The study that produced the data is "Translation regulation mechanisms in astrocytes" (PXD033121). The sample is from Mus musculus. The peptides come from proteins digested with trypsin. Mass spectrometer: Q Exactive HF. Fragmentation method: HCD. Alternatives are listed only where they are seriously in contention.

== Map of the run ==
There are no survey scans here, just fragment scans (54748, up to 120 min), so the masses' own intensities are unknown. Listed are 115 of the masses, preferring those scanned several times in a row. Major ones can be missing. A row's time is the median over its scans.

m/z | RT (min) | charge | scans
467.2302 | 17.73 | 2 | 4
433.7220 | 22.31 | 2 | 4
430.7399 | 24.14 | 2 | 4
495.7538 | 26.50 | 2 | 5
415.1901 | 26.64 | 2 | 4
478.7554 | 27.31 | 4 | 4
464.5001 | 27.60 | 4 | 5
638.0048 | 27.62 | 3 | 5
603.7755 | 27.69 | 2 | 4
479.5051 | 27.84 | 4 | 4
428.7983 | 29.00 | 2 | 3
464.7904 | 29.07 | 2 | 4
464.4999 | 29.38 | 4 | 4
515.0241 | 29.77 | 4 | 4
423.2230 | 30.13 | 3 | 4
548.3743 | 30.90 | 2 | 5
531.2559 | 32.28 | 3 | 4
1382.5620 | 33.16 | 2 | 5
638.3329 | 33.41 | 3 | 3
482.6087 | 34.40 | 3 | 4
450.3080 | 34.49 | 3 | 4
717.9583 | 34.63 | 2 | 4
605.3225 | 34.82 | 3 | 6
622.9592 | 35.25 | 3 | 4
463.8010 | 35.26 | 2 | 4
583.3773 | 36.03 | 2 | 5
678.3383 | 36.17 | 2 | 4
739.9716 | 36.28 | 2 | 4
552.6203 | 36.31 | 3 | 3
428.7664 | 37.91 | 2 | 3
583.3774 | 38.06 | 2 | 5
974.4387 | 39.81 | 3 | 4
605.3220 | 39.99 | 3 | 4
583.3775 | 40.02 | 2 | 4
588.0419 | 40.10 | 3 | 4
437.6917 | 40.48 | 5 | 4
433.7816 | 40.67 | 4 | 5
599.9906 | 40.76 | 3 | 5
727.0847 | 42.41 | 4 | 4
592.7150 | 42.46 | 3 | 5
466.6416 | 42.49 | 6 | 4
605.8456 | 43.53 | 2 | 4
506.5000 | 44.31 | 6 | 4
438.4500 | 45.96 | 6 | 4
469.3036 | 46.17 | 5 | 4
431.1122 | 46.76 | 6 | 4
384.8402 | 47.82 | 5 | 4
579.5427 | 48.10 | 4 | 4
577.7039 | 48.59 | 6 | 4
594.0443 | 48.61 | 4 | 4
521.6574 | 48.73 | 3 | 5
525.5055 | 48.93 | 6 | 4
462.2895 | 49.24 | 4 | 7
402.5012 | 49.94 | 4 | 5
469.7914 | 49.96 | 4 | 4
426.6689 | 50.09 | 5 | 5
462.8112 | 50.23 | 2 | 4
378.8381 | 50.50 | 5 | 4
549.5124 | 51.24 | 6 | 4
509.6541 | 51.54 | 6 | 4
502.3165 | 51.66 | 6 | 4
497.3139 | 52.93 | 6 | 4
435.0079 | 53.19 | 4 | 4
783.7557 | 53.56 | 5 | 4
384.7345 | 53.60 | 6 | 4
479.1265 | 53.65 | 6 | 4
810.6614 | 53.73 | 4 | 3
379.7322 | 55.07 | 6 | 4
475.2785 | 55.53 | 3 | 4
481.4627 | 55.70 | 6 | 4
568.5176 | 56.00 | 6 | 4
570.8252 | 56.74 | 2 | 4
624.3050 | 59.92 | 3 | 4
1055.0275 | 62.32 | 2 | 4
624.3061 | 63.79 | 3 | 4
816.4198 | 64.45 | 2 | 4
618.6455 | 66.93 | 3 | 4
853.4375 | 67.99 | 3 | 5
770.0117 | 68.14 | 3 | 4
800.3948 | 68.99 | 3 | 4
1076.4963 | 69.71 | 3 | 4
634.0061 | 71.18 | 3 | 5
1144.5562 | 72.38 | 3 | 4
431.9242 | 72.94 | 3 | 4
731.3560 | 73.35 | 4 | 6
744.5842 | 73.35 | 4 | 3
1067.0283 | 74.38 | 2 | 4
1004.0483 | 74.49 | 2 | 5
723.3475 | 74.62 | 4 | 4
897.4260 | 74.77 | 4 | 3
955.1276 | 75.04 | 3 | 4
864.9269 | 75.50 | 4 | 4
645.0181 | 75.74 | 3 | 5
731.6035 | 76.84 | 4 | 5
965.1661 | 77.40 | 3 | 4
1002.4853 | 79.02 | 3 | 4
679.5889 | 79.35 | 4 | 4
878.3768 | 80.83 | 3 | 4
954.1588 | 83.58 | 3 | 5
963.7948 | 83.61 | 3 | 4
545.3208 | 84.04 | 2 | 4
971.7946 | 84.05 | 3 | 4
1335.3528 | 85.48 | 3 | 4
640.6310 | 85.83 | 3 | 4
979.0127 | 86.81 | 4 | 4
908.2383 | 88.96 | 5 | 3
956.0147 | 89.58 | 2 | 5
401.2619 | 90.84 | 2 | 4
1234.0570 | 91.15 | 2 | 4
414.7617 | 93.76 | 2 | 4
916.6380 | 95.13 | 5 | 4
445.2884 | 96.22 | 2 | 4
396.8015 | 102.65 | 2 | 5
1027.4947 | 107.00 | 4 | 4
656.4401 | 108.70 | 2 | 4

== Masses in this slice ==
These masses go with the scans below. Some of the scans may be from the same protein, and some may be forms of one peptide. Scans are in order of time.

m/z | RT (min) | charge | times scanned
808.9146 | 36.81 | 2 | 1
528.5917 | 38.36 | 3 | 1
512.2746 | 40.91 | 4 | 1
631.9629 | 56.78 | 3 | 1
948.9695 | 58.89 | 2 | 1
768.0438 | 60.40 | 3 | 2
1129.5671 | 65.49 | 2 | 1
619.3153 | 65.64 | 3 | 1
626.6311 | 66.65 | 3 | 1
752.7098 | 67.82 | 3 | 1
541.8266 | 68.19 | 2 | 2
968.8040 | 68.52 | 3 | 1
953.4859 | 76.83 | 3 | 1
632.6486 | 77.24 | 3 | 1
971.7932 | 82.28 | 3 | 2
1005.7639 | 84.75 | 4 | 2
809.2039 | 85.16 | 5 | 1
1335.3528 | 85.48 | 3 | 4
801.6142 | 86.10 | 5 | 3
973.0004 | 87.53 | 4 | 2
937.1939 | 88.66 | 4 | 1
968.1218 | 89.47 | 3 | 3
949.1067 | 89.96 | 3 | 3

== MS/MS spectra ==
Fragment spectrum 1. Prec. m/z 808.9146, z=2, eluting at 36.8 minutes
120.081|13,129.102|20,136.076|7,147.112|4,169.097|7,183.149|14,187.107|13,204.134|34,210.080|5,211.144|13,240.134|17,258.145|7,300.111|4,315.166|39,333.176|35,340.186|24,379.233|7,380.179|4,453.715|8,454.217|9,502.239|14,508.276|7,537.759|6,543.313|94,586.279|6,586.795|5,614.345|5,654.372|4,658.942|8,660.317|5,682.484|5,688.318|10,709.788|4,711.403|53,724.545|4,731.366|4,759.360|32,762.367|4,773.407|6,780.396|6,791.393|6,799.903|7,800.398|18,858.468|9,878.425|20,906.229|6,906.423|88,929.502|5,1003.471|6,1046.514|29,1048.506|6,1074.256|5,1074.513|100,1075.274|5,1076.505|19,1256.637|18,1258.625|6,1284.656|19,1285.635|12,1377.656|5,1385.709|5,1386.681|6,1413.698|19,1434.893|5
Assigned peaks:
| m/z | ion |
|---|---|
| 204.134 | y1 +K[+57.0215] |
| 333.176 | y2 +E |
| 543.313 | y4 +PI |
| 614.345 | y5 +A |
| 711.403 | y6 +P |
| 858.468 | y7 +F |
| 929.502 | y8 +A |
| 688.318 | b6 |
| 759.360 | b7 +A |
| 380.179 | b7++ |
| 906.423 | b8 +F |
| 453.715 | b8++ |
| 1003.471 | b9 +P |
| 502.239 | b9++ |
| 1074.513 | b10 +A |
| 537.759 | b10++ |
| 586.279 | b11++ +P |
| 1284.656 | b12 +I |
| 1413.698 | b13 +E |
| 187.107 | y1-NH3 |
| 315.166 | y2-H2O |
| 300.111 | b2-NH3 |
| 878.425 | a8 |
| 1046.514 | a10 |
| 799.903 | precursor-H2O++ |
| 800.398 | precursor-NH3++ |
| 169.097 | internal-PA |
| 183.149 | internal-PI-CO |
| 211.144 | internal-PI |
| 340.186 | internal-PIE |
| 379.233 | internal-PAPI |
| 508.276 | internal-PAPIE |
| 120.081 | F immonium |
| 454.217 | b8++ iso1 |
Peptide call: C[+57.0215]RVNSAAFPAPIEK[+57.0215]
How sure: low
Close rivals: C[+57.0215]RVNSAAFPAPIE[+57.0215]K - very low
Source protein: Ig gamma-1 chain C region secreted form (Ighg1, P01868), if the peptide is right

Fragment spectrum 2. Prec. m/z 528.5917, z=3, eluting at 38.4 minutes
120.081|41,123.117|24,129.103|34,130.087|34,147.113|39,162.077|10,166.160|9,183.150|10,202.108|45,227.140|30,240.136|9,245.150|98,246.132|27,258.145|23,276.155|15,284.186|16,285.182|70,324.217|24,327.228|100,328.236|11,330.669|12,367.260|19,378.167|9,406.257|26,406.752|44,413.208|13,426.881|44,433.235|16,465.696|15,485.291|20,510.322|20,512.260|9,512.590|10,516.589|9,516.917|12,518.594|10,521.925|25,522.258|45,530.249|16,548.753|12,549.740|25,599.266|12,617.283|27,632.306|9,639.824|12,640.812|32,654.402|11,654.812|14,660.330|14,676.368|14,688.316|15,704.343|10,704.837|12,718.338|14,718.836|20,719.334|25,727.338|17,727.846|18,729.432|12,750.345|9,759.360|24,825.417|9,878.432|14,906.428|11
Assigned peaks: none
Peptide call: not identified

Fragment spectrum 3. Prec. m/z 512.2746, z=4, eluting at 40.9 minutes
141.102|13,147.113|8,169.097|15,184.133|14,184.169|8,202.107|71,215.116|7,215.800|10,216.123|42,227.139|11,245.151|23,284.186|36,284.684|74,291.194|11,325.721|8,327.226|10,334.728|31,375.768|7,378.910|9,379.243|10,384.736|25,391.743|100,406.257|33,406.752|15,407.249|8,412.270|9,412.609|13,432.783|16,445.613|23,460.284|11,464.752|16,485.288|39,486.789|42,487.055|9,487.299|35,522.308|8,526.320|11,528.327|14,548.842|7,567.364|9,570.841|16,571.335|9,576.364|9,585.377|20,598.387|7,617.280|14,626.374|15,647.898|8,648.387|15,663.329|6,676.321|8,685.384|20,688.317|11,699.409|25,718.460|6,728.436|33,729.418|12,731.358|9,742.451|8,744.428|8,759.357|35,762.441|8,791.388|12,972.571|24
Assigned peaks:
| m/z | ion |
|---|---|
| 147.113 | y1 +K |
| 576.364 | y5 |
| 762.441 | y6 +E[+57.0215] |
| 972.571 | y8 +PI |
| 486.789 | y8++ |
| 522.308 | y9++ +A |
| 570.841 | y10++ +P |
| 617.280 | b5 |
| 688.317 | b6 +A |
| 759.357 | b7 +A |
| 744.428 | y6-H2O |
| 791.388 | b14-NH3++ |
| 731.358 | a7 |
Peptide call: C[+57.0215]RVNSAAFPAPIE[+57.0215]KTISK
How sure: moderate
Close rivals: C[+57.0215]RVNSAAFPAPIEK[+57.0215]TISK - very low
Source protein: Ig gamma-1 chain C region secreted form (Ighg1, P01868), if the peptide is right

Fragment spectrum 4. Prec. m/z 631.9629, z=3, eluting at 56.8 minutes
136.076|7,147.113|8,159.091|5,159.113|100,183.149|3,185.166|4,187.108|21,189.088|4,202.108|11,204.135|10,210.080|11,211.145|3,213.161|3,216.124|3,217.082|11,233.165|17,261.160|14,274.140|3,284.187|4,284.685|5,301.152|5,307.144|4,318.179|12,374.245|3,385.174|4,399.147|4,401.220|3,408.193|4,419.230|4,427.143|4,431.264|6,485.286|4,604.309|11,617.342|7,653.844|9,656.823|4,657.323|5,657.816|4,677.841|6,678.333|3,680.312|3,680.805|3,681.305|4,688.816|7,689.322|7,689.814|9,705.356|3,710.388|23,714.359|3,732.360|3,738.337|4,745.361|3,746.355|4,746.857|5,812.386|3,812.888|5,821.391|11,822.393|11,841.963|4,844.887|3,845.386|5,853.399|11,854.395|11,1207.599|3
Assigned peaks:
| m/z | ion |
|---|---|
| 147.113 | y1 +K |
| 204.135 | y2 +G |
| 318.179 | y3 +N |
| 431.264 | y4 +L |
| 617.342 | y5 +W |
| 732.360 | y6 +D |
| 677.841 | y11++ |
| 854.395 | y14++ +SE[+23.9581]L |
| 187.108 | b2 +SV |
| 274.140 | b3 +S |
| 427.143 | b4 +E[+23.9581] |
| 301.152 | y3-NH3 |
| 714.359 | y6-H2O |
| 822.393 | y14-CH4SO++ |
| 845.386 | y14-H2O++ |
| 159.113 | a2 |
| 399.147 | a4 |
| 183.149 | internal-LP-CO |
| 211.145 | internal-LP |
| 159.091 | W immonium |
Peptide call: SVSELPIM[+15.9949]HQDWLNGK plus an aluminium ion in place of three protons (+23.958 Da), site not determined
How sure: high
Source protein: Ig gamma-1 chain C region secreted form (Ighg1, P01868)

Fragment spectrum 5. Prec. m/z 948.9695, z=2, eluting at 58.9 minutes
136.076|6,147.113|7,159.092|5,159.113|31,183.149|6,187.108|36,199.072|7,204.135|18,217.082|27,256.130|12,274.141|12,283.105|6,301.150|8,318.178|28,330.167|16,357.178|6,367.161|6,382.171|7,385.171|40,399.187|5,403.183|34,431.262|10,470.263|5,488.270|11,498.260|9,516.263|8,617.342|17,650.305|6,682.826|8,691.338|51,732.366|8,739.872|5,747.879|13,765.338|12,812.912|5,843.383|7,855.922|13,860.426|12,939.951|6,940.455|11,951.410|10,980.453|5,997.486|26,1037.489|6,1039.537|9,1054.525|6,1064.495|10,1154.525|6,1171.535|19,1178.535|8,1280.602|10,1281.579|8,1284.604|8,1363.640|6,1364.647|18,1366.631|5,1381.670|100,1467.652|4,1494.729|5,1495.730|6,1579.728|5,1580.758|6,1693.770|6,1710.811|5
Assigned peaks: none
Peptide call: unassigned

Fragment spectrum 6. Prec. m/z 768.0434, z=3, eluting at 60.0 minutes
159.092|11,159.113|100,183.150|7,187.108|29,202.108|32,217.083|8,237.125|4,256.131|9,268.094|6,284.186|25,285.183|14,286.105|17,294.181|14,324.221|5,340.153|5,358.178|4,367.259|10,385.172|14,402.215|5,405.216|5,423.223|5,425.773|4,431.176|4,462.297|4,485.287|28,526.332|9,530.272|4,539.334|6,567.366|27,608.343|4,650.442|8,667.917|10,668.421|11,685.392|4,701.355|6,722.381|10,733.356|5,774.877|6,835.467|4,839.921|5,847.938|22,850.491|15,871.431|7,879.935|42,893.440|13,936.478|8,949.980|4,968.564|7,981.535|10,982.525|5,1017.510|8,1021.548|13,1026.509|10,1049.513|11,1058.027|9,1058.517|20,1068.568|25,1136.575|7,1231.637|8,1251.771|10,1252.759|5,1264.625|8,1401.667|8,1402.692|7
Assigned peaks:
| m/z | ion |
|---|---|
| 294.181 | y2 +FK |
| 423.223 | y3 +E |
| 608.343 | y5 +GK |
| 722.381 | y6 +N |
| 835.467 | y7 +L |
| 1021.548 | y8 +W |
| 1136.575 | y9 +D |
| 1264.625 | y10 +Q |
| 1401.667 | y11 +H |
| 701.355 | y11++ |
| 774.877 | y12++ +M[+15.9949] |
| 879.935 | y14++ +PI |
| 936.478 | y15++ +L |
| 1058.517 | y17++ +S[+27.9949]E |
| 187.108 | b2 +SV |
| 431.176 | b4 +S[+27.9949]E |
| 405.216 | y3-H2O |
| 847.938 | y14-CH4SO++ |
| 871.431 | y14-NH3++ |
| 1026.509 | y17-CH4SO++ |
| 1049.513 | y17-H2O++ |
| 159.113 | a2 |
| 358.178 | internal-PIM[+15.9949] |
| 159.092 | W immonium |
Peptide call: SVS[+27.9949]ELPIM[+15.9949]HQDWLNGKEFK
How sure: moderate
Source protein: Ig gamma-1 chain C region secreted form (Ighg1, P01868), if the peptide is right

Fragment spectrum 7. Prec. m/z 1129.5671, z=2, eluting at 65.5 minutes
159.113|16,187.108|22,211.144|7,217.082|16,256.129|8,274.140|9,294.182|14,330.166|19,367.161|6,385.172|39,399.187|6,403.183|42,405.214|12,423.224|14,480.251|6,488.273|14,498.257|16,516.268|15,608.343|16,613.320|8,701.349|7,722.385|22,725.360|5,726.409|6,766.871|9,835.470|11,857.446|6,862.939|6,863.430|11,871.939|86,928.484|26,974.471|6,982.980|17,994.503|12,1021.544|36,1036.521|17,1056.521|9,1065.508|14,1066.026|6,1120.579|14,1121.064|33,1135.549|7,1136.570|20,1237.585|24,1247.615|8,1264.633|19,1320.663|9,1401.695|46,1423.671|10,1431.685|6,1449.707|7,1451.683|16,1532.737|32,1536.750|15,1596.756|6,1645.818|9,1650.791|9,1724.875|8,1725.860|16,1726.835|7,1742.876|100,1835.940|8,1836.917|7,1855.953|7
Compared with scan 4, the neutral mass is about 364.25 Da heavier. The peaks in common include scan 4's b2 and b3. Moved by the same mass, divided by the ion's charge: that scan's y14++ to 1036.521 (y17++ here).
Assigned peaks:
| m/z | ion |
|---|---|
| 294.182 | y2 +FK |
| 423.224 | y3 +E |
| 608.343 | y5 +GK |
| 722.385 | y6 +N |
| 835.470 | y7 +L |
| 1021.544 | y8 +W |
| 1136.570 | y9 +D |
| 1264.633 | y10 +Q |
| 1401.695 | y11 +H |
| 701.349 | y11++ |
| 1532.737 | y12 +M |
| 766.871 | y12++ |
| 1645.818 | y13 +I |
| 1742.876 | y14 +P |
| 871.939 | y14++ |
| 1855.953 | y15 +L |
| 928.484 | y15++ |
| 1036.521 | y17++ +SE |
| 187.108 | b2 +SV |
| 274.140 | b3 +S |
| 403.183 | b4 +E |
| 516.268 | b5 +L |
| 613.320 | b6 +P |
| 726.409 | b7 +I |
| 857.446 | b8 +M |
| 994.503 | b9 +H |
| 1237.585 | b11 +QD |
| 1423.671 | b12 +W |
| 1536.750 | b13 +L |
| 1650.791 | b14 +N |
| 982.980 | b17++ +GKE |
| 1056.521 | b18++ +F |
| 405.214 | y3-H2O |
| 1247.615 | y10-NH3 |
| 1724.875 | y14-H2O |
| 1725.860 | y14-NH3 |
| 862.939 | y14-H2O++ |
| 863.430 | y14-NH3++ |
| 256.129 | b3-H2O |
| 385.172 | b4-H2O |
| 498.257 | b5-H2O |
| 974.471 | b17-NH3++ |
| 159.113 | a2 |
| 488.273 | a5 |
| 1121.064 | precursor-NH3++ |
| 211.144 | internal-LP |
| 217.082 | internal-SE |
| 330.166 | internal-SEL |
Peptide call: SVSELPIMHQDWLNGKEFK
How sure: very high
Source protein: Ig gamma-1 chain C region secreted form (Ighg1, P01868)

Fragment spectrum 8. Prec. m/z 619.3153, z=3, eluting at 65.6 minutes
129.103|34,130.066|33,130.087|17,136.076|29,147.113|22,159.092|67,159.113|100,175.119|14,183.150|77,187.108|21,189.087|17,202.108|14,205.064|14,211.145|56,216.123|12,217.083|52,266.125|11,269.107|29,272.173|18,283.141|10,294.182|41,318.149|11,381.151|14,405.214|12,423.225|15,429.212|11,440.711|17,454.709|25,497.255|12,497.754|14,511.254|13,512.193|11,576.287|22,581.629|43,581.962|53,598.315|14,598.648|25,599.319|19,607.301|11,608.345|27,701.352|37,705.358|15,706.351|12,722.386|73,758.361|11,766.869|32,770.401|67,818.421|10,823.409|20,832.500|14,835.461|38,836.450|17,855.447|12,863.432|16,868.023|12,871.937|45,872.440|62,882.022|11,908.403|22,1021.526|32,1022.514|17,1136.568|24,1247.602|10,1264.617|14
Against scan 7, this peptide measures about 402.20 Da lighter. Recurring here: that scan's y5, y6, y7, y9, y10, y11++, y12++ and y14++.
Assigned peaks:
| m/z | ion |
|---|---|
| 147.113 | y1 +K |
| 294.182 | y2 +F |
| 423.225 | y3 +E |
| 608.345 | y5 +GK |
| 722.386 | y6 +N |
| 835.461 | y7 +L |
| 1136.568 | y9 +DW |
| 1264.617 | y10 +Q |
| 701.352 | y11++ +H |
| 766.869 | y12++ +M |
| 823.409 | y13++ +I |
| 871.937 | y14++ +P |
| 581.629 | y14+++ |
| 211.145 | b2 +LP |
| 511.254 | b8++ |
| 129.103 | y1-H2O |
| 130.087 | y1-NH3 |
| 405.214 | y3-H2O |
| 705.358 | y6-NH3 |
| 1247.602 | y10-NH3 |
| 758.361 | y12-NH3++ |
| 863.432 | y14-NH3++ |
| 183.150 | a2 |
| 266.125 | internal-HQ |
| 269.107 | internal-MH |
| 381.151 | internal-HQD |
| 429.212 | internal-NGKE |
| 512.193 | internal-MHQD |
| 607.301 | internal-PIMHQ |
| 159.092 | W immonium |
| 581.962 | y14+++ iso1 |
| 872.440 | y14++ iso1 |
Peptide call: LPIMHQDWLNGKEFK
How sure: high
Source protein: Ig gamma-1 chain C region secreted form (Ighg1, P01868)

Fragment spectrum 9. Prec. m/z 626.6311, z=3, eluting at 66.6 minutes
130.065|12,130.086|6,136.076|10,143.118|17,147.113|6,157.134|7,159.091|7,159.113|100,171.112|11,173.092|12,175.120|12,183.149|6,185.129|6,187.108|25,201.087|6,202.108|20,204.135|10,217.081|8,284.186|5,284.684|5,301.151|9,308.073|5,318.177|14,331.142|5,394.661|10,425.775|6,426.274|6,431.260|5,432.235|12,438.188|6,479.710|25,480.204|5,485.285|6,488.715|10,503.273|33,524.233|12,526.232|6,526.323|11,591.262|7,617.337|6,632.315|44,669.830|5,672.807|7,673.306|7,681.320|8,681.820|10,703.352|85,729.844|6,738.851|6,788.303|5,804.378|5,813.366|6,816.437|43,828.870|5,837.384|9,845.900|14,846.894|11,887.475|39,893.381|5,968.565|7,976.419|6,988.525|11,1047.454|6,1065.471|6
Assigned peaks:
| m/z | ion |
|---|---|
| 147.113 | y1 +K |
| 204.135 | y2 +G |
| 318.177 | y3 +N |
| 431.260 | y4 +L |
| 617.337 | y5 +W |
| 681.820 | y11++ |
| 187.108 | b2 +SV |
| 130.086 | y1-NH3 |
| 301.151 | y3-NH3 |
| 672.807 | y11-H2O++ |
| 673.306 | y11-NH3++ |
| 729.844 | y12-NH3++ |
| 837.384 | y14-H2O++ |
| 828.870 | b14-H2O++ |
| 159.113 | a2 |
| 159.091 | W immonium |
Peptide call: SVSELPIMHQDWLNGK, carrying an aluminium ion in place of three protons (+23.958 Da) at an undetermined site
How sure: low
Source protein: Ig gamma-1 chain C region secreted form (Ighg1, P01868), if the peptide is right

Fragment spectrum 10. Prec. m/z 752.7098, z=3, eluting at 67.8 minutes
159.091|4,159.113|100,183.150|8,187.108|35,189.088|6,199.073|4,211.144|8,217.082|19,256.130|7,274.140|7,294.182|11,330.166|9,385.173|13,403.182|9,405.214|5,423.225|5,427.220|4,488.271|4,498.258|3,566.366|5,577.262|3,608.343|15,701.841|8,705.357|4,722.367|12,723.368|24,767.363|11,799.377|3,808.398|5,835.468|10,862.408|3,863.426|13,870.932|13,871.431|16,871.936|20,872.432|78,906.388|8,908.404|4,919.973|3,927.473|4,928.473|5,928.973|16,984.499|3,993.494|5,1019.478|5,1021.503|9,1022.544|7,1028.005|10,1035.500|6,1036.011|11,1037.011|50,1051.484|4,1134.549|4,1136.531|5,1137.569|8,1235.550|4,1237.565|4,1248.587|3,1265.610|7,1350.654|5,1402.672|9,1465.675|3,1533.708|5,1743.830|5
Relative to scan 7, the neutral mass is about 2.01 Da lighter. The peaks in common include scan 7's b2, b3, b4, y2, y3, y5 and y7. Shifted by that mass, divided by the ion's charge: that scan's y14++ to 870.932, y15++ to 927.473.
Assigned peaks:
| m/z | ion |
|---|---|
| 294.182 | y2 +FK |
| 423.225 | y3 +E |
| 608.343 | y5 +GK |
| 835.468 | y7 +LN |
| 870.932 | y14++ |
| 927.473 | y15++ +L |
| 187.108 | b2 +SV |
| 274.140 | b3 +S |
| 403.182 | b4 +E |
| 405.214 | y3-H2O |
| 705.357 | y6-NH3 |
| 256.130 | b3-H2O |
| 385.173 | b4-H2O |
| 498.258 | b5-H2O |
| 159.113 | a2 |
| 330.166 | internal-SEL |
| 427.220 | internal-SELP |
| 159.091 | W immonium |
| 871.431 | y14++ iso1 |
| 871.936 | y14++ iso2 |
Peptide call: SVSELPIM[+15.9949]HQD[-18.0106]WLNGKEFK
How sure: high
Source protein: Ig gamma-1 chain C region secreted form (Ighg1, P01868)

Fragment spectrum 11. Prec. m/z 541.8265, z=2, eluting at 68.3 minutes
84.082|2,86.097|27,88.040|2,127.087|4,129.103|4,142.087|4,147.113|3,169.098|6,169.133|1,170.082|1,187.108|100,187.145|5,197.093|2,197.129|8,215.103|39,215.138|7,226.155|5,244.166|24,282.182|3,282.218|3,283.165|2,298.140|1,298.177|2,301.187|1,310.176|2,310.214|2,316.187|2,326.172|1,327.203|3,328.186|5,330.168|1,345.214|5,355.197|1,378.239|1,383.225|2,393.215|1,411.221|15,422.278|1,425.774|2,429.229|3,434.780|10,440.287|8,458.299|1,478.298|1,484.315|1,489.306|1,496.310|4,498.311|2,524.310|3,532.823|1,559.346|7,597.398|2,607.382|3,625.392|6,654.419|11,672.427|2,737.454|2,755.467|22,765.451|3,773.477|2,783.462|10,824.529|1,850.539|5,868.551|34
Assigned peaks:
| m/z | ion |
|---|---|
| 147.113 | y1 +K |
| 244.166 | y2 +P |
| 345.214 | y3 +T |
| 458.299 | y4 +L |
| 559.346 | y5 +T |
| 672.427 | y6 +I |
| 755.467 | y7 +T[-18.0106] |
| 378.239 | y7++ |
| 868.551 | y8 +L |
| 434.780 | y8++ |
| 484.315 | y9++ +V |
| 215.103 | b2 +DV |
| 328.186 | b3 +L |
| 411.221 | b4 +T[-18.0106] |
| 524.310 | b5 +I |
| 129.103 | y1-H2O |
| 226.155 | y2-H2O |
| 327.203 | y3-H2O |
| 440.287 | y4-H2O |
| 654.419 | y6-H2O |
| 737.454 | y7-H2O |
| 850.539 | y8-H2O |
| 425.774 | y8-H2O++ |
| 197.093 | b2-H2O |
| 310.176 | b3-H2O |
| 393.215 | b4-H2O |
| 88.040 | a1 |
| 187.108 | a2 |
| 532.823 | precursor-H2O++ |
| 169.133 | internal-LT[-18.0106]-CO |
| 187.145 | internal-IT-CO |
| 197.129 | internal-LT[-18.0106] |
| 215.138 | internal-IT |
| 298.177 | internal-T[-18.0106]IT |
| 310.214 | internal-LT[-18.0106]I |
| 316.187 | internal-TLT |
| 84.082 | K-NH3 immonium |
| 86.097 | L/I immonium |
Peptide call: DVLT[-18.0106]ITLTPK
How sure: high
Source protein: Ig gamma-1 chain C region secreted form (Ighg1, P01868)

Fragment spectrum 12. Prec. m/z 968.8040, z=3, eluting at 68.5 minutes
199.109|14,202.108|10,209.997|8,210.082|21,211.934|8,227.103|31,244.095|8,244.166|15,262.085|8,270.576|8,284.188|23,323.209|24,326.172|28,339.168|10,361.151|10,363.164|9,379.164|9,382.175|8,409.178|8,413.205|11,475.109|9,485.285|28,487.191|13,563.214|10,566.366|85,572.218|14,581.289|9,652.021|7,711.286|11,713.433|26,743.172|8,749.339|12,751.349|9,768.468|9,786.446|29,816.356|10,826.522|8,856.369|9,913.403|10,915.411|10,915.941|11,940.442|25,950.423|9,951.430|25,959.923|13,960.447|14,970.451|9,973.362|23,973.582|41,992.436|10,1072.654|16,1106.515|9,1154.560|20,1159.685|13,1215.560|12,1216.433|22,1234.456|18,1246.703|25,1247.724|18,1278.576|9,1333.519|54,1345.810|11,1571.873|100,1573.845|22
Assigned peaks:
| m/z | ion |
|---|---|
| 244.166 | y2 +PK |
| 566.366 | y5 +PPK |
| 713.433 | y6 +F |
| 826.522 | y7 +I |
| 973.582 | y8 +F |
| 1072.654 | y9 +V |
| 1159.685 | y10 +S |
| 1246.703 | y11 +S |
| 1345.810 | y12 +V |
| 1571.873 | y14 +PE |
| 786.446 | y14++ |
| 475.109 | b4 |
| 973.362 | b8 |
| 487.191 | b8++ |
| 1234.456 | b10 +C[+57.0215]T |
| 1333.519 | b11 +V |
| 1216.433 | b10-H2O |
| 199.109 | internal-PE-CO |
| 227.103 | internal-PE |
| 262.085 | internal-C[+57.0215]T |
| 323.209 | internal-PPK |
| 326.172 | internal-VPE |
| 413.205 | internal-PEVS |
Peptide call: D[-18.0106]C[+57.0215]GC[+57.0215]KPC[+57.0215]IC[+57.0215]TVPEVSSVFIFPPKPK
How sure: high
Source protein: Ig gamma-1 chain C region secreted form (Ighg1, P01868)

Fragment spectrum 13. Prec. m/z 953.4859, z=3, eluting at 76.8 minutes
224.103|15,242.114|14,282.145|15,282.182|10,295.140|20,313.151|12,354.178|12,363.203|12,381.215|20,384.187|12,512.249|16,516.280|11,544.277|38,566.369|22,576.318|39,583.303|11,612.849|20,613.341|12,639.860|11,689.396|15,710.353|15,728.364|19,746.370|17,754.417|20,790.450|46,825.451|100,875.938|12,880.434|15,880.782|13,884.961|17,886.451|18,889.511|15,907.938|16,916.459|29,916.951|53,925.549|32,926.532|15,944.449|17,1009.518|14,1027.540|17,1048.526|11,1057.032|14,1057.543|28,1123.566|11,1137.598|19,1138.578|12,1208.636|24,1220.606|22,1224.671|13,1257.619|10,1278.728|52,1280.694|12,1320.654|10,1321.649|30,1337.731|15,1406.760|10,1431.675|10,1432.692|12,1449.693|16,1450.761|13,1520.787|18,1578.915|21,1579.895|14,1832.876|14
Assigned peaks:
| m/z | ion |
|---|---|
| 576.318 | y5 |
| 689.396 | y6 +L |
| 790.450 | y7 +T |
| 889.511 | y8 +V |
| 1123.566 | y10 +SM[+15.9949] |
| 1320.654 | y12 +T[-18.0106]N |
| 916.459 | y18++ |
| 1057.032 | y21++ +PLA |
| 1138.578 | y22++ +Y |
| 583.303 | b6 |
| 746.370 | b7 +Y |
| 1027.540 | b10 +PLA |
| 1220.606 | y11-NH3 |
| 1431.675 | y13-NH3 |
| 907.938 | y18-NH3++ |
| 1048.526 | y21-NH3++ |
| 282.145 | b3-H2O |
| 728.364 | b7-H2O |
| 1009.518 | b10-H2O |
| 1321.649 | b14-H2O |
| 1520.787 | b16-H2O |
| 224.103 | internal-PGS-H2O |
| 242.114 | internal-PGS |
| 282.182 | internal-PLA |
| 313.151 | internal-APGS |
| 354.178 | internal-AAQT[-18.0106] |
| 384.187 | internal-PGSAA |
| 1057.543 | y21++ iso1 |
Peptide call: TTPPSVYPLAPGSAAQT[-18.0106]NSM[+15.9949]VTLGC[+57.0215]LVK
How sure: very low
Close rivals: TTPPSVYPLAPGS[-18.0106]AAQTNSM[+15.9949]VTLGC[+57.0215]LVK - very low
Source protein: Ig gamma-1 chain C region secreted form (Ighg1, P01868), if the peptide is right

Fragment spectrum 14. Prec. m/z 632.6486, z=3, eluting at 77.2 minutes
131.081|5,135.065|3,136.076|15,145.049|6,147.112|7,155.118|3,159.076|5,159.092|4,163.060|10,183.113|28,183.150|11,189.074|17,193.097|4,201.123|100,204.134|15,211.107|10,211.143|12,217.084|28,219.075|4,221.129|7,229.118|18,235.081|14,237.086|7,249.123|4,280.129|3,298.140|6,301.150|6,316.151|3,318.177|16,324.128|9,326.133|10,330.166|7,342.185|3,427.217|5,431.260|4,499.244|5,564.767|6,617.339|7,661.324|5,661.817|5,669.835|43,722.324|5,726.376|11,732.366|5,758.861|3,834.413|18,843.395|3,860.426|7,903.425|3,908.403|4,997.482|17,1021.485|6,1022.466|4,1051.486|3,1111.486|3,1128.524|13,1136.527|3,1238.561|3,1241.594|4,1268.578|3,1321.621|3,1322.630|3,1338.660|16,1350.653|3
Against scan 4, this peptide measures about 2.06 Da heavier. Recurring here: that scan's y1, y2, y3, y4, y5 and y6.
Assigned peaks:
| m/z | ion |
|---|---|
| 147.112 | y1 +K |
| 204.134 | y2 +G |
| 318.177 | y3 +N |
| 431.260 | y4 +L |
| 617.339 | y5 +W |
| 732.366 | y6 +D |
| 860.426 | y7 +Q |
| 997.482 | y8 +H |
| 499.244 | y8++ |
| 1128.524 | y9 +M |
| 564.767 | y9++ |
| 1338.660 | y11 +PI |
| 669.835 | y11++ |
| 726.376 | y12++ +L |
| 834.413 | y14++ +SE |
| 229.118 | b2 +[+42.0106]-SV |
| 316.151 | b3 +S |
| 301.150 | y3-NH3 |
| 843.395 | y7-NH3 |
| 1111.486 | y9-NH3 |
| 1321.621 | y11-NH3 |
| 661.324 | y11-NH3++ |
| 211.107 | b2-H2O |
| 298.140 | b3-H2O |
| 201.123 | a2 |
| 183.150 | internal-LP-CO |
| 211.143 | internal-LP |
| 217.084 | internal-SE |
| 330.166 | internal-SEL |
| 342.185 | internal-PIM |
| 427.217 | internal-SELP |
| 722.324 | internal-PIMHQD |
| 159.092 | W immonium |
| 1322.630 | y11-NH3 iso1 |
Peptide call: [+42.0106]-SVSELPIMHQDWLNGK
How sure: high
Source protein: Ig gamma-1 chain C region secreted form (Ighg1, P01868)

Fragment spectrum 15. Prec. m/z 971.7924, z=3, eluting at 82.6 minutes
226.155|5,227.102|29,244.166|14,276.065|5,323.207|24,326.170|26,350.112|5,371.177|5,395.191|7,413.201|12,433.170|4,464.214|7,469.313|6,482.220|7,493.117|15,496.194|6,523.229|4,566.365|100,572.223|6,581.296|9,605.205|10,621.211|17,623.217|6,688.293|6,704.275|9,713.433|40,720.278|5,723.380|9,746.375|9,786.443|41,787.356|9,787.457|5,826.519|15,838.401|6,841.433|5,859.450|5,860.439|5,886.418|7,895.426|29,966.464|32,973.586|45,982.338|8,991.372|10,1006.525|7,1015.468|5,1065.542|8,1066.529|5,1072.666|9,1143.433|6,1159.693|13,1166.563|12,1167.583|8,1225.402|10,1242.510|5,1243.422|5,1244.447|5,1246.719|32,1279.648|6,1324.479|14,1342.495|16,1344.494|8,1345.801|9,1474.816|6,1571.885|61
Relative to scan 12, the neutral mass is about 8.97 Da heavier. The peaks in common include that scan's y7, y8, y9, y10, y11, y12, y14 and y14++. Shifted by that mass: scan 12's b10 to 1243.422, b11 to 1342.495.
Assigned peaks:
| m/z | ion |
|---|---|
| 244.166 | y2 +PK |
| 469.313 | y4 +PK |
| 566.365 | y5 +P |
| 713.433 | y6 +F |
| 826.519 | y7 +I |
| 973.586 | y8 +F |
| 1072.666 | y9 +V |
| 1159.693 | y10 +S |
| 1246.719 | y11 +S |
| 1345.801 | y12 +V |
| 1474.816 | y13 +E |
| 1571.885 | y14 +P |
| 786.443 | y14++ |
| 276.065 | b2 +DC[+57.0215] |
| 493.117 | b4 +GC[+57.0215] |
| 621.211 | b5 +K |
| 991.372 | b8 +PC[+57.0215]I |
| 496.194 | b8++ |
| 1243.422 | b10 +C[+47.9847]T |
| 1342.495 | b11 +V |
| 720.278 | b12++ +P |
| 226.155 | y2-H2O |
| 1225.402 | b10-H2O |
| 1324.479 | b11-H2O |
| 227.102 | internal-PE |
| 323.207 | internal-PPK |
| 326.170 | internal-VPE |
| 371.177 | internal-PC[+57.0215]I |
| 413.201 | internal-PEVS |
| 623.217 | internal-PC[+57.0215]IC[+47.9847]T |
Peptide call: DC[+57.0215]GC[+57.0215]KPC[+57.0215]IC[+47.9847]TVPEVSSVFIFPPKPK
How sure: high
Source protein: Ig gamma-1 chain C region secreted form (Ighg1, P01868)

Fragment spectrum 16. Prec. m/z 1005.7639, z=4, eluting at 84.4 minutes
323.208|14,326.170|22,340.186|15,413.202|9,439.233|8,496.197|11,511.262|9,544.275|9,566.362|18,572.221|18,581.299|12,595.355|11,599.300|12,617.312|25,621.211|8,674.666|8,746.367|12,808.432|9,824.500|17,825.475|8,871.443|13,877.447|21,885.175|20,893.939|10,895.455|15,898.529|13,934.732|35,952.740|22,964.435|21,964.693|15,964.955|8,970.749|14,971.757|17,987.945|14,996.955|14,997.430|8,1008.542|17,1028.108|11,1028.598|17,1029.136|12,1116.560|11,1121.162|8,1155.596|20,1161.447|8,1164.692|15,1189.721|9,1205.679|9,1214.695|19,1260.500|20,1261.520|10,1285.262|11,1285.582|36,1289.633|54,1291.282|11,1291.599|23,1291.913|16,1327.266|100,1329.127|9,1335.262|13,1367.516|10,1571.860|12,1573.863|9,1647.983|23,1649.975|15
Assigned peaks: none
Peptide call: unassigned

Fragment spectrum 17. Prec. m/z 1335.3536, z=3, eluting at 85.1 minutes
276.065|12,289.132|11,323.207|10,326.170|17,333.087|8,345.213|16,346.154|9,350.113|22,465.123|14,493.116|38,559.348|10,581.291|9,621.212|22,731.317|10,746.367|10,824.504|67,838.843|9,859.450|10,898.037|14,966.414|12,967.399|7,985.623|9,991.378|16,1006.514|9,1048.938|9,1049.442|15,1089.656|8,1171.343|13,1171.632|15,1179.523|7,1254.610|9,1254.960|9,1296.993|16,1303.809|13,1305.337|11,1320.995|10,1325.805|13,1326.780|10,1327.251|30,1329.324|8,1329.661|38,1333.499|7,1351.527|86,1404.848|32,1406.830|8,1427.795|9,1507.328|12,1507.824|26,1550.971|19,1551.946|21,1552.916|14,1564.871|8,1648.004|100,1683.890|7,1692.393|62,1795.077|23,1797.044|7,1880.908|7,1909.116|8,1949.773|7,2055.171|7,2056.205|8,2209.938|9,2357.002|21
Against scan 15, the neutral mass is about 1090.68 Da heavier. Shared peaks include that scan's b2, b4, b5 and b8.
Assigned peaks:
| m/z | ion |
|---|---|
| 345.213 | y3 +TPK |
| 559.348 | y5 +TL |
| 985.623 | y9 |
| 1325.805 | y12 +PKD |
| 1550.971 | y14 +PK |
| 1648.004 | y15 +P |
| 824.504 | y15++ |
| 1795.077 | y16 +F |
| 898.037 | y16++ |
| 1327.251 | y24++ |
| 1507.328 | y27++ +C[+57.0215]TV |
| 1692.393 | y30++ +PC[+57.0215]I |
| 276.065 | b2 +DC[+57.0215] |
| 333.087 | b3 +G |
| 493.116 | b4 +C[+57.0215] |
| 621.212 | b5 +K |
| 991.378 | b8 +PC[+57.0215]I |
| 1351.527 | b11 +C[+57.0215]TV |
| 838.843 | b14++ +PEV |
| 1048.938 | b18++ |
| 2209.938 | b19 +I |
| 2357.002 | b20 +F |
| 1880.908 | b33++ |
| 1683.890 | y30-NH3++ |
| 1333.499 | b11-H2O |
| 966.414 | b17-H2O++ |
| 465.123 | a4 |
| 1329.324 | precursor-H2O+++ |
| 1329.661 | precursor-NH3+++ |
| 289.132 | internal-C[+57.0215]K |
| 323.207 | internal-PPK |
| 326.170 | internal-VPE |
| 346.154 | internal-GC[+57.0215]K |
| 731.317 | internal-PC[+57.0215]IC[+57.0215]TV |
| 1049.442 | b18++ iso1 |
| 1507.824 | y27++ iso1 |
Peptide call: DC[+57.0215]GC[+57.0215]KPC[+57.0215]IC[+57.0215]TVPEVSSVFIFPPKPKDVLTITLTPK
How sure: high
Source protein: Ig gamma-1 chain C region secreted form (Ighg1, P01868)

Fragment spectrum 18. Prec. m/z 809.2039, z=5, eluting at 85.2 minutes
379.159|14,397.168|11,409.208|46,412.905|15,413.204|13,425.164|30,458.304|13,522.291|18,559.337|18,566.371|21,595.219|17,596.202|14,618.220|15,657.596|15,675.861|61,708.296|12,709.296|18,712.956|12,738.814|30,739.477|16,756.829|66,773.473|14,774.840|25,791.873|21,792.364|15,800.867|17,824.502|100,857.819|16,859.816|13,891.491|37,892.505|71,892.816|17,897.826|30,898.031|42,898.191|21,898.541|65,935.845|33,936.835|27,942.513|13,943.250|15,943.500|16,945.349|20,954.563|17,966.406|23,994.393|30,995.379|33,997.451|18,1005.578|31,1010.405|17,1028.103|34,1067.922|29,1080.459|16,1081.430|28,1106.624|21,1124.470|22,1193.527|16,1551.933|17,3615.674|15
Assigned peaks:
| m/z | ion |
|---|---|
| 458.304 | y4 |
| 559.337 | y5 +T |
| 773.473 | y7 +TI |
| 824.502 | y15++ |
| 898.031 | y16++ +F |
| 1028.103 | y18++ +FI |
| 857.819 | b14++ |
| 994.393 | b17++ +SSV |
| 1067.922 | b18++ +F |
| 1124.470 | b19++ +I |
| 892.816 | b15-NH3++ |
| 935.845 | b16-H2O++ |
| 413.204 | internal-PEVS |
Peptide call: DC[+57.0215]GC[+57.0215]KPC[+57.0215]IC[+57.0215]TVPEVSSVFIFPPKPKDVLTITLTPK and a calcium ion in place of two protons (+37.947 Da), position not fixed by the fragments
How sure: low
Source protein: Ig gamma-1 chain C region secreted form (Ighg1, P01868), if the peptide is right

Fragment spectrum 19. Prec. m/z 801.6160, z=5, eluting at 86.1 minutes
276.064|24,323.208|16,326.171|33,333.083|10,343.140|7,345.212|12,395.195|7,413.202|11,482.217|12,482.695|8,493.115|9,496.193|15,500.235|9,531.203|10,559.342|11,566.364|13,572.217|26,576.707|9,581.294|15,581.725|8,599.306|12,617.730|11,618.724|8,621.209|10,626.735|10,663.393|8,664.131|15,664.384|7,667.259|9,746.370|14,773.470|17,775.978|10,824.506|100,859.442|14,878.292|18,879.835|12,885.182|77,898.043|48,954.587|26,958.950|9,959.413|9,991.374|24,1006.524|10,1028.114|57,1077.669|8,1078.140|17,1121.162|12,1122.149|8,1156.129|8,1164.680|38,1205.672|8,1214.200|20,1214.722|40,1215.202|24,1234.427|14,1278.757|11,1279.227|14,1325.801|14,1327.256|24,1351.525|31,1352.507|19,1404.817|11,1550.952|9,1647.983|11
The same neutral mass as scan 17, in a different charge state. Shared peaks include scan 17's y3, y5, y12, y14, y15, y15++, y16++ and y24++.
Assigned peaks:
| m/z | ion |
|---|---|
| 345.212 | y3 +TPK |
| 559.342 | y5 +TL |
| 773.470 | y7 +TI |
| 1325.801 | y12 |
| 663.393 | y12++ |
| 1550.952 | y14 +PK |
| 775.978 | y14++ |
| 1647.983 | y15 +P |
| 824.506 | y15++ |
| 898.043 | y16++ +F |
| 954.587 | y17++ +I |
| 1028.114 | y18++ +F |
| 1121.162 | y20++ +SV |
| 1164.680 | y21++ +S |
| 1214.200 | y22++ +V |
| 1327.256 | y24++ +PE |
| 885.182 | y24+++ |
| 276.064 | b2 +DC[+57.0215] |
| 333.083 | b3 +G |
| 493.115 | b4 +C[+57.0215] |
| 621.209 | b5 +K |
| 878.292 | b7 +PC[+57.0215] |
| 991.374 | b8 +I |
| 496.193 | b8++ |
| 626.735 | b10++ +C[+57.0215]T |
| 1351.525 | b11 +V |
| 1234.427 | b10-H2O |
| 617.730 | b10-H2O++ |
| 667.259 | b11-H2O++ |
| 323.208 | internal-PPK |
| 326.171 | internal-VPE |
| 413.202 | internal-PEVS |
| 500.235 | internal-PEVSS |
| 531.203 | internal-PC[+57.0215]IC[+57.0215] |
| 599.306 | internal-PEVSSV |
Peptide call: DC[+57.0215]GC[+57.0215]KPC[+57.0215]IC[+57.0215]TVPEVSSVFIFPPKPKDVLTITLTPK
How sure: very high
Source protein: Ig gamma-1 chain C region secreted form (Ighg1, P01868)

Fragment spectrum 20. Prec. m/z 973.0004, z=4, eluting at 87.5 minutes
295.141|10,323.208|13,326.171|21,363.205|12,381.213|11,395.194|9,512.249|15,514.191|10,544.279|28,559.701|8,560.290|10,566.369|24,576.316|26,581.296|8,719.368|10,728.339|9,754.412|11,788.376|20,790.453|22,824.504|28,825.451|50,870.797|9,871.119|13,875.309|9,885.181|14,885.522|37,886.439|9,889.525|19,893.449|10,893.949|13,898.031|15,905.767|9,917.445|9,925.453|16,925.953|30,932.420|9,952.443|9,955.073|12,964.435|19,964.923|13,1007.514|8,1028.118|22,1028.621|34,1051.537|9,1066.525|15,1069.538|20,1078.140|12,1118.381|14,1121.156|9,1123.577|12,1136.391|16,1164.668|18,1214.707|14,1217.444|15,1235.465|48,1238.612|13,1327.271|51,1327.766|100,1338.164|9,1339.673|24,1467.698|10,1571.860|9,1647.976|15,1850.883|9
Assigned peaks:
| m/z | ion |
|---|---|
| 1647.976 | y15 |
| 824.504 | y15++ |
| 898.031 | y16++ +F |
| 1028.118 | y18++ +FI |
| 1121.156 | y20++ +SV |
| 1164.668 | y21++ +S |
| 1327.271 | y24++ +PEV |
| 885.181 | y24+++ |
| 889.525 | y16-NH3++ |
| 885.522 | y24+++ iso1 |
| 1028.621 | y18++ iso1 |
| 1327.766 | y24++ iso1 |
Peptide call: C[+57.0215]GC[+57.0215]KPC[+57.0215]IC[+57.0215]TVPEVSSVFIFPPKPKDVLTITLTPK
How sure: very low
Source protein: Ig gamma-1 chain C region secreted form (Ighg1, P01868), if the peptide is right

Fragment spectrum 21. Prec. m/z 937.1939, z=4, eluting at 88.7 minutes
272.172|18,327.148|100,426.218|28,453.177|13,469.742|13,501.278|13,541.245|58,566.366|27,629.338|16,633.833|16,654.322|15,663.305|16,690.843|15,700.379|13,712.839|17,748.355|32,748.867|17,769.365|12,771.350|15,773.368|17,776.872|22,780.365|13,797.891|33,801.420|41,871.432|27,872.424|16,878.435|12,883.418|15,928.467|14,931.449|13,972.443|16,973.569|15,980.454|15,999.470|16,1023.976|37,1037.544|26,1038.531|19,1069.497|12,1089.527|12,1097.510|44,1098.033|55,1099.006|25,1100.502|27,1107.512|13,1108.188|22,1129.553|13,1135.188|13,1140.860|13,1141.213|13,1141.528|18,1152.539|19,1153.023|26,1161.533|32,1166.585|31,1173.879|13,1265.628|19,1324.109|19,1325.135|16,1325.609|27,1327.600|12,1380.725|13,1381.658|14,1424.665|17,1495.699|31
Assigned peaks:
| m/z | ion |
|---|---|
| 272.172 | y2 +PR |
| 501.278 | y4 +TQ |
| 629.338 | y5 +Q |
| 700.379 | y6 +A |
| 801.420 | y7 +T |
| 469.742 | y8++ +H |
| 1037.544 | y9 +V |
| 1166.585 | y10 +E |
| 690.843 | y12++ +DV |
| 1495.699 | y13 +D |
| 748.355 | y13++ |
| 797.891 | y14++ +V |
| 871.432 | y15++ +F |
| 872.424 | y22+++ |
| 999.470 | b9-NH3 |
Peptide call: C[+57.0215]VVVDISKDDPEVQFSWFVDDVEVHTAQTQPR
How sure: high
Source protein: Ig gamma-1 chain C region secreted form (Ighg1, P01868)

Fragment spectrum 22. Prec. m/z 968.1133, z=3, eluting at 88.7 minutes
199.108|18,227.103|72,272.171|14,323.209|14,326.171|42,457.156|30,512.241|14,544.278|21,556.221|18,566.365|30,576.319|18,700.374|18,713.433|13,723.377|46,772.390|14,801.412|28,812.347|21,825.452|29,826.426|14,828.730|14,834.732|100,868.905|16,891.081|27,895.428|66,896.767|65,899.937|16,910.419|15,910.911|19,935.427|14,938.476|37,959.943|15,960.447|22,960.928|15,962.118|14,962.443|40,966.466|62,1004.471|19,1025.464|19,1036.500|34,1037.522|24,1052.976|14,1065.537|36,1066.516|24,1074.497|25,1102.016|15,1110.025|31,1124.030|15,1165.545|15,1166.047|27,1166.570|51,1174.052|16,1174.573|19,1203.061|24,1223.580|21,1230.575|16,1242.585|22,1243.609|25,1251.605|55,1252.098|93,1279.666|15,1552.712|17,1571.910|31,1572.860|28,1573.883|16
Assigned peaks:
| m/z | ion |
|---|---|
| 272.171 | y2 +PR |
| 700.374 | y6 |
| 801.412 | y7 +T |
| 938.476 | y8 +H |
| 1166.570 | y10 +EV |
| 1552.712 | y13 +DD[+57.0215]V |
| 899.937 | y15++ +FV |
| 1036.500 | y17++ +SW |
| 1110.025 | y18++ +F |
| 1174.052 | y19++ +Q |
| 1223.580 | y20++ +V |
| 457.156 | b4 |
| 556.221 | b5 +V |
| 1165.545 | y19-NH3++ |
| 962.118 | precursor-H2O+++ |
| 962.443 | precursor-NH3+++ |
| 326.171 | internal-PEV |
| 1166.047 | y19-NH3++ iso1 |
Peptide call: DDPEVQFSWFVDD[+57.0215]VEVHTAQTQPR
How sure: very low
Close rivals: DDPEVQFSWFVD[+57.0215]DVEVHTAQTQPR - very low
Source protein: Ig gamma-1 chain C region secreted form (Ighg1, P01868), if the peptide is right

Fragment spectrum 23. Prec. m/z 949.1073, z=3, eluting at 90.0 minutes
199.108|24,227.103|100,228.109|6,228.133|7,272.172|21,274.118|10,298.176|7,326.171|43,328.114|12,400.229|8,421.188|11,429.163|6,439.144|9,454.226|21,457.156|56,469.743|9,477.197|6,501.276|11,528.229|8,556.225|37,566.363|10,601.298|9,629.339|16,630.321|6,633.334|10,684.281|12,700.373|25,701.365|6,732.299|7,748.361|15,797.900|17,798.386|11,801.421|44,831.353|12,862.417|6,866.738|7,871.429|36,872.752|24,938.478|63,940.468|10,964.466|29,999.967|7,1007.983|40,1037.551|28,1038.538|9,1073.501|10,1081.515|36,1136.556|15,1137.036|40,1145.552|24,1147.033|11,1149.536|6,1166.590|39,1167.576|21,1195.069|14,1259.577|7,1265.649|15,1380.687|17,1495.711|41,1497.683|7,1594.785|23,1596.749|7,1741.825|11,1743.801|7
Relative to scan 21, the neutral mass is about 900.45 Da lighter. Recurring here: scan 21's y7, y8++, y9, y10, y13, y13++, y14++ and y15++.
Assigned peaks:
| m/z | ion |
|---|---|
| 272.172 | y2 +PR |
| 400.229 | y3 +Q |
| 501.276 | y4 +T |
| 629.339 | y5 +Q |
| 700.373 | y6 +A |
| 801.421 | y7 +T |
| 938.478 | y8 +H |
| 469.743 | y8++ |
| 1037.551 | y9 +V |
| 1166.590 | y10 +E |
| 1265.649 | y11 +V |
| 633.334 | y11++ |
| 1380.687 | y12 +D |
| 1495.711 | y13 +D |
| 748.361 | y13++ |
| 1594.785 | y14 +V |
| 797.900 | y14++ |
| 871.429 | y15++ +F |
| 964.466 | y16++ +W |
| 1007.983 | y17++ +S |
| 1081.515 | y18++ +F |
| 1145.552 | y19++ +Q |
| 1195.069 | y20++ +V |
| 328.114 | b3 +DDP |
| 457.156 | b4 +E |
| 556.225 | b5 +V |
| 684.281 | b6 +Q |
| 831.353 | b7 +F |
| 862.417 | y15-H2O++ |
| 1136.556 | y19-H2O++ |
| 1137.036 | y19-NH3++ |
| 439.144 | b4-H2O |
| 429.163 | a4 |
| 528.229 | a5 |
| 199.108 | internal-PE-CO |
| 227.103 | internal-PE |
| 228.133 | internal-VQ |
| 274.118 | internal-SW |
| 326.171 | internal-PEV |
| 421.188 | internal-FSW |
| 454.226 | internal-PEVQ |
| 477.197 | internal-FVDD |
| 601.298 | internal-PEVQF |
Peptide call: DDPEVQFSWFVDDVEVHTAQTQPR
How sure: very high
Source protein: Ig gamma-1 chain C region secreted form (Ighg1, P01868)

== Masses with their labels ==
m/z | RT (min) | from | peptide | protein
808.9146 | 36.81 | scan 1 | C[+57.0215]RVNSAAFPAPIEK[+57.0215] (uncertain) | Ighg1, if the peptide is right
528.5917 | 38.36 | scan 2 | unassigned | -
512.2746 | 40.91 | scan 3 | C[+57.0215]RVNSAAFPAPIE[+57.0215]KTISK (uncertain) | Ighg1, if the peptide is right
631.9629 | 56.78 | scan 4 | SVSELPIM[+15.9949]HQDWLNGK and an aluminium ion in place of three protons (+23.958 Da), position not fixed by the fragments | Ighg1
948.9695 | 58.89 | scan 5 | unassigned | -
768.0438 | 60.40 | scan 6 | SVS[+27.9949]ELPIM[+15.9949]HQDWLNGKEFK (uncertain) | Ighg1, if the peptide is right
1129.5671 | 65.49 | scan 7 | SVSELPIMHQDWLNGKEFK | Ighg1
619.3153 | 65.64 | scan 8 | LPIMHQDWLNGKEFK | Ighg1
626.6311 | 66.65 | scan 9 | SVSELPIMHQDWLNGK with an aluminium ion in place of three protons (+23.958 Da) (unlocalised) (only a guess) | Ighg1, if the peptide is right
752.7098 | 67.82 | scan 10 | SVSELPIM[+15.9949]HQD[-18.0106]WLNGKEFK | Ighg1
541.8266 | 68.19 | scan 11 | DVLT[-18.0106]ITLTPK | Ighg1
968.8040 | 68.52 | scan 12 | D[-18.0106]C[+57.0215]GC[+57.0215]KPC[+57.0215]IC[+57.0215]TVPEVSSVFIFPPKPK | Ighg1
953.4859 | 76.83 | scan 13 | TTPPSVYPLAPGSAAQT[-18.0106]NSM[+15.9949]VTLGC[+57.0215]LVK (only a guess) | Ighg1, if the peptide is right
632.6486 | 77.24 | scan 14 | [+42.0106]-SVSELPIMHQDWLNGK | Ighg1
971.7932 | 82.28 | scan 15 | DC[+57.0215]GC[+57.0215]KPC[+57.0215]IC[+47.9847]TVPEVSSVFIFPPKPK | Ighg1
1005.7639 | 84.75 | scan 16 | unassigned | -
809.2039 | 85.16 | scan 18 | DC[+57.0215]GC[+57.0215]KPC[+57.0215]IC[+57.0215]TVPEVSSVFIFPPKPKDVLTITLTPK + a calcium ion in place of two protons (+37.947 Da) (site open) (only a guess) | Ighg1, if the peptide is right
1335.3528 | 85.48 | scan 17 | DC[+57.0215]GC[+57.0215]KPC[+57.0215]IC[+57.0215]TVPEVSSVFIFPPKPKDVLTITLTPK | Ighg1
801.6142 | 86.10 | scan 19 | DC[+57.0215]GC[+57.0215]KPC[+57.0215]IC[+57.0215]TVPEVSSVFIFPPKPKDVLTITLTPK | Ighg1
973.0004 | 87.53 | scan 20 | C[+57.0215]GC[+57.0215]KPC[+57.0215]IC[+57.0215]TVPEVSSVFIFPPKPKDVLTITLTPK (only a guess) | Ighg1, if the peptide is right
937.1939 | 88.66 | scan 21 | C[+57.0215]VVVDISKDDPEVQFSWFVDDVEVHTAQTQPR | Ighg1
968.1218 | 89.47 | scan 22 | DDPEVQFSWFVDD[+57.0215]VEVHTAQTQPR (only a guess) | Ighg1, if the peptide is right
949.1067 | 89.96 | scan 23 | DDPEVQFSWFVDDVEVHTAQTQPR | Ighg1

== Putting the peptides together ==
- Scans 4, 7, 8, 10, 11, 12, 14, 15, 17, 19, 21 and 23: 8 peptides of Ig gamma-1 chain C region secreted form (Ighg1, P01868). These scans cover residues 101-135, 138-169 and 179-197 of its 324 residues. Scans 1, 3, 6, 9, 13, 18, 20 and 22 may belong here too.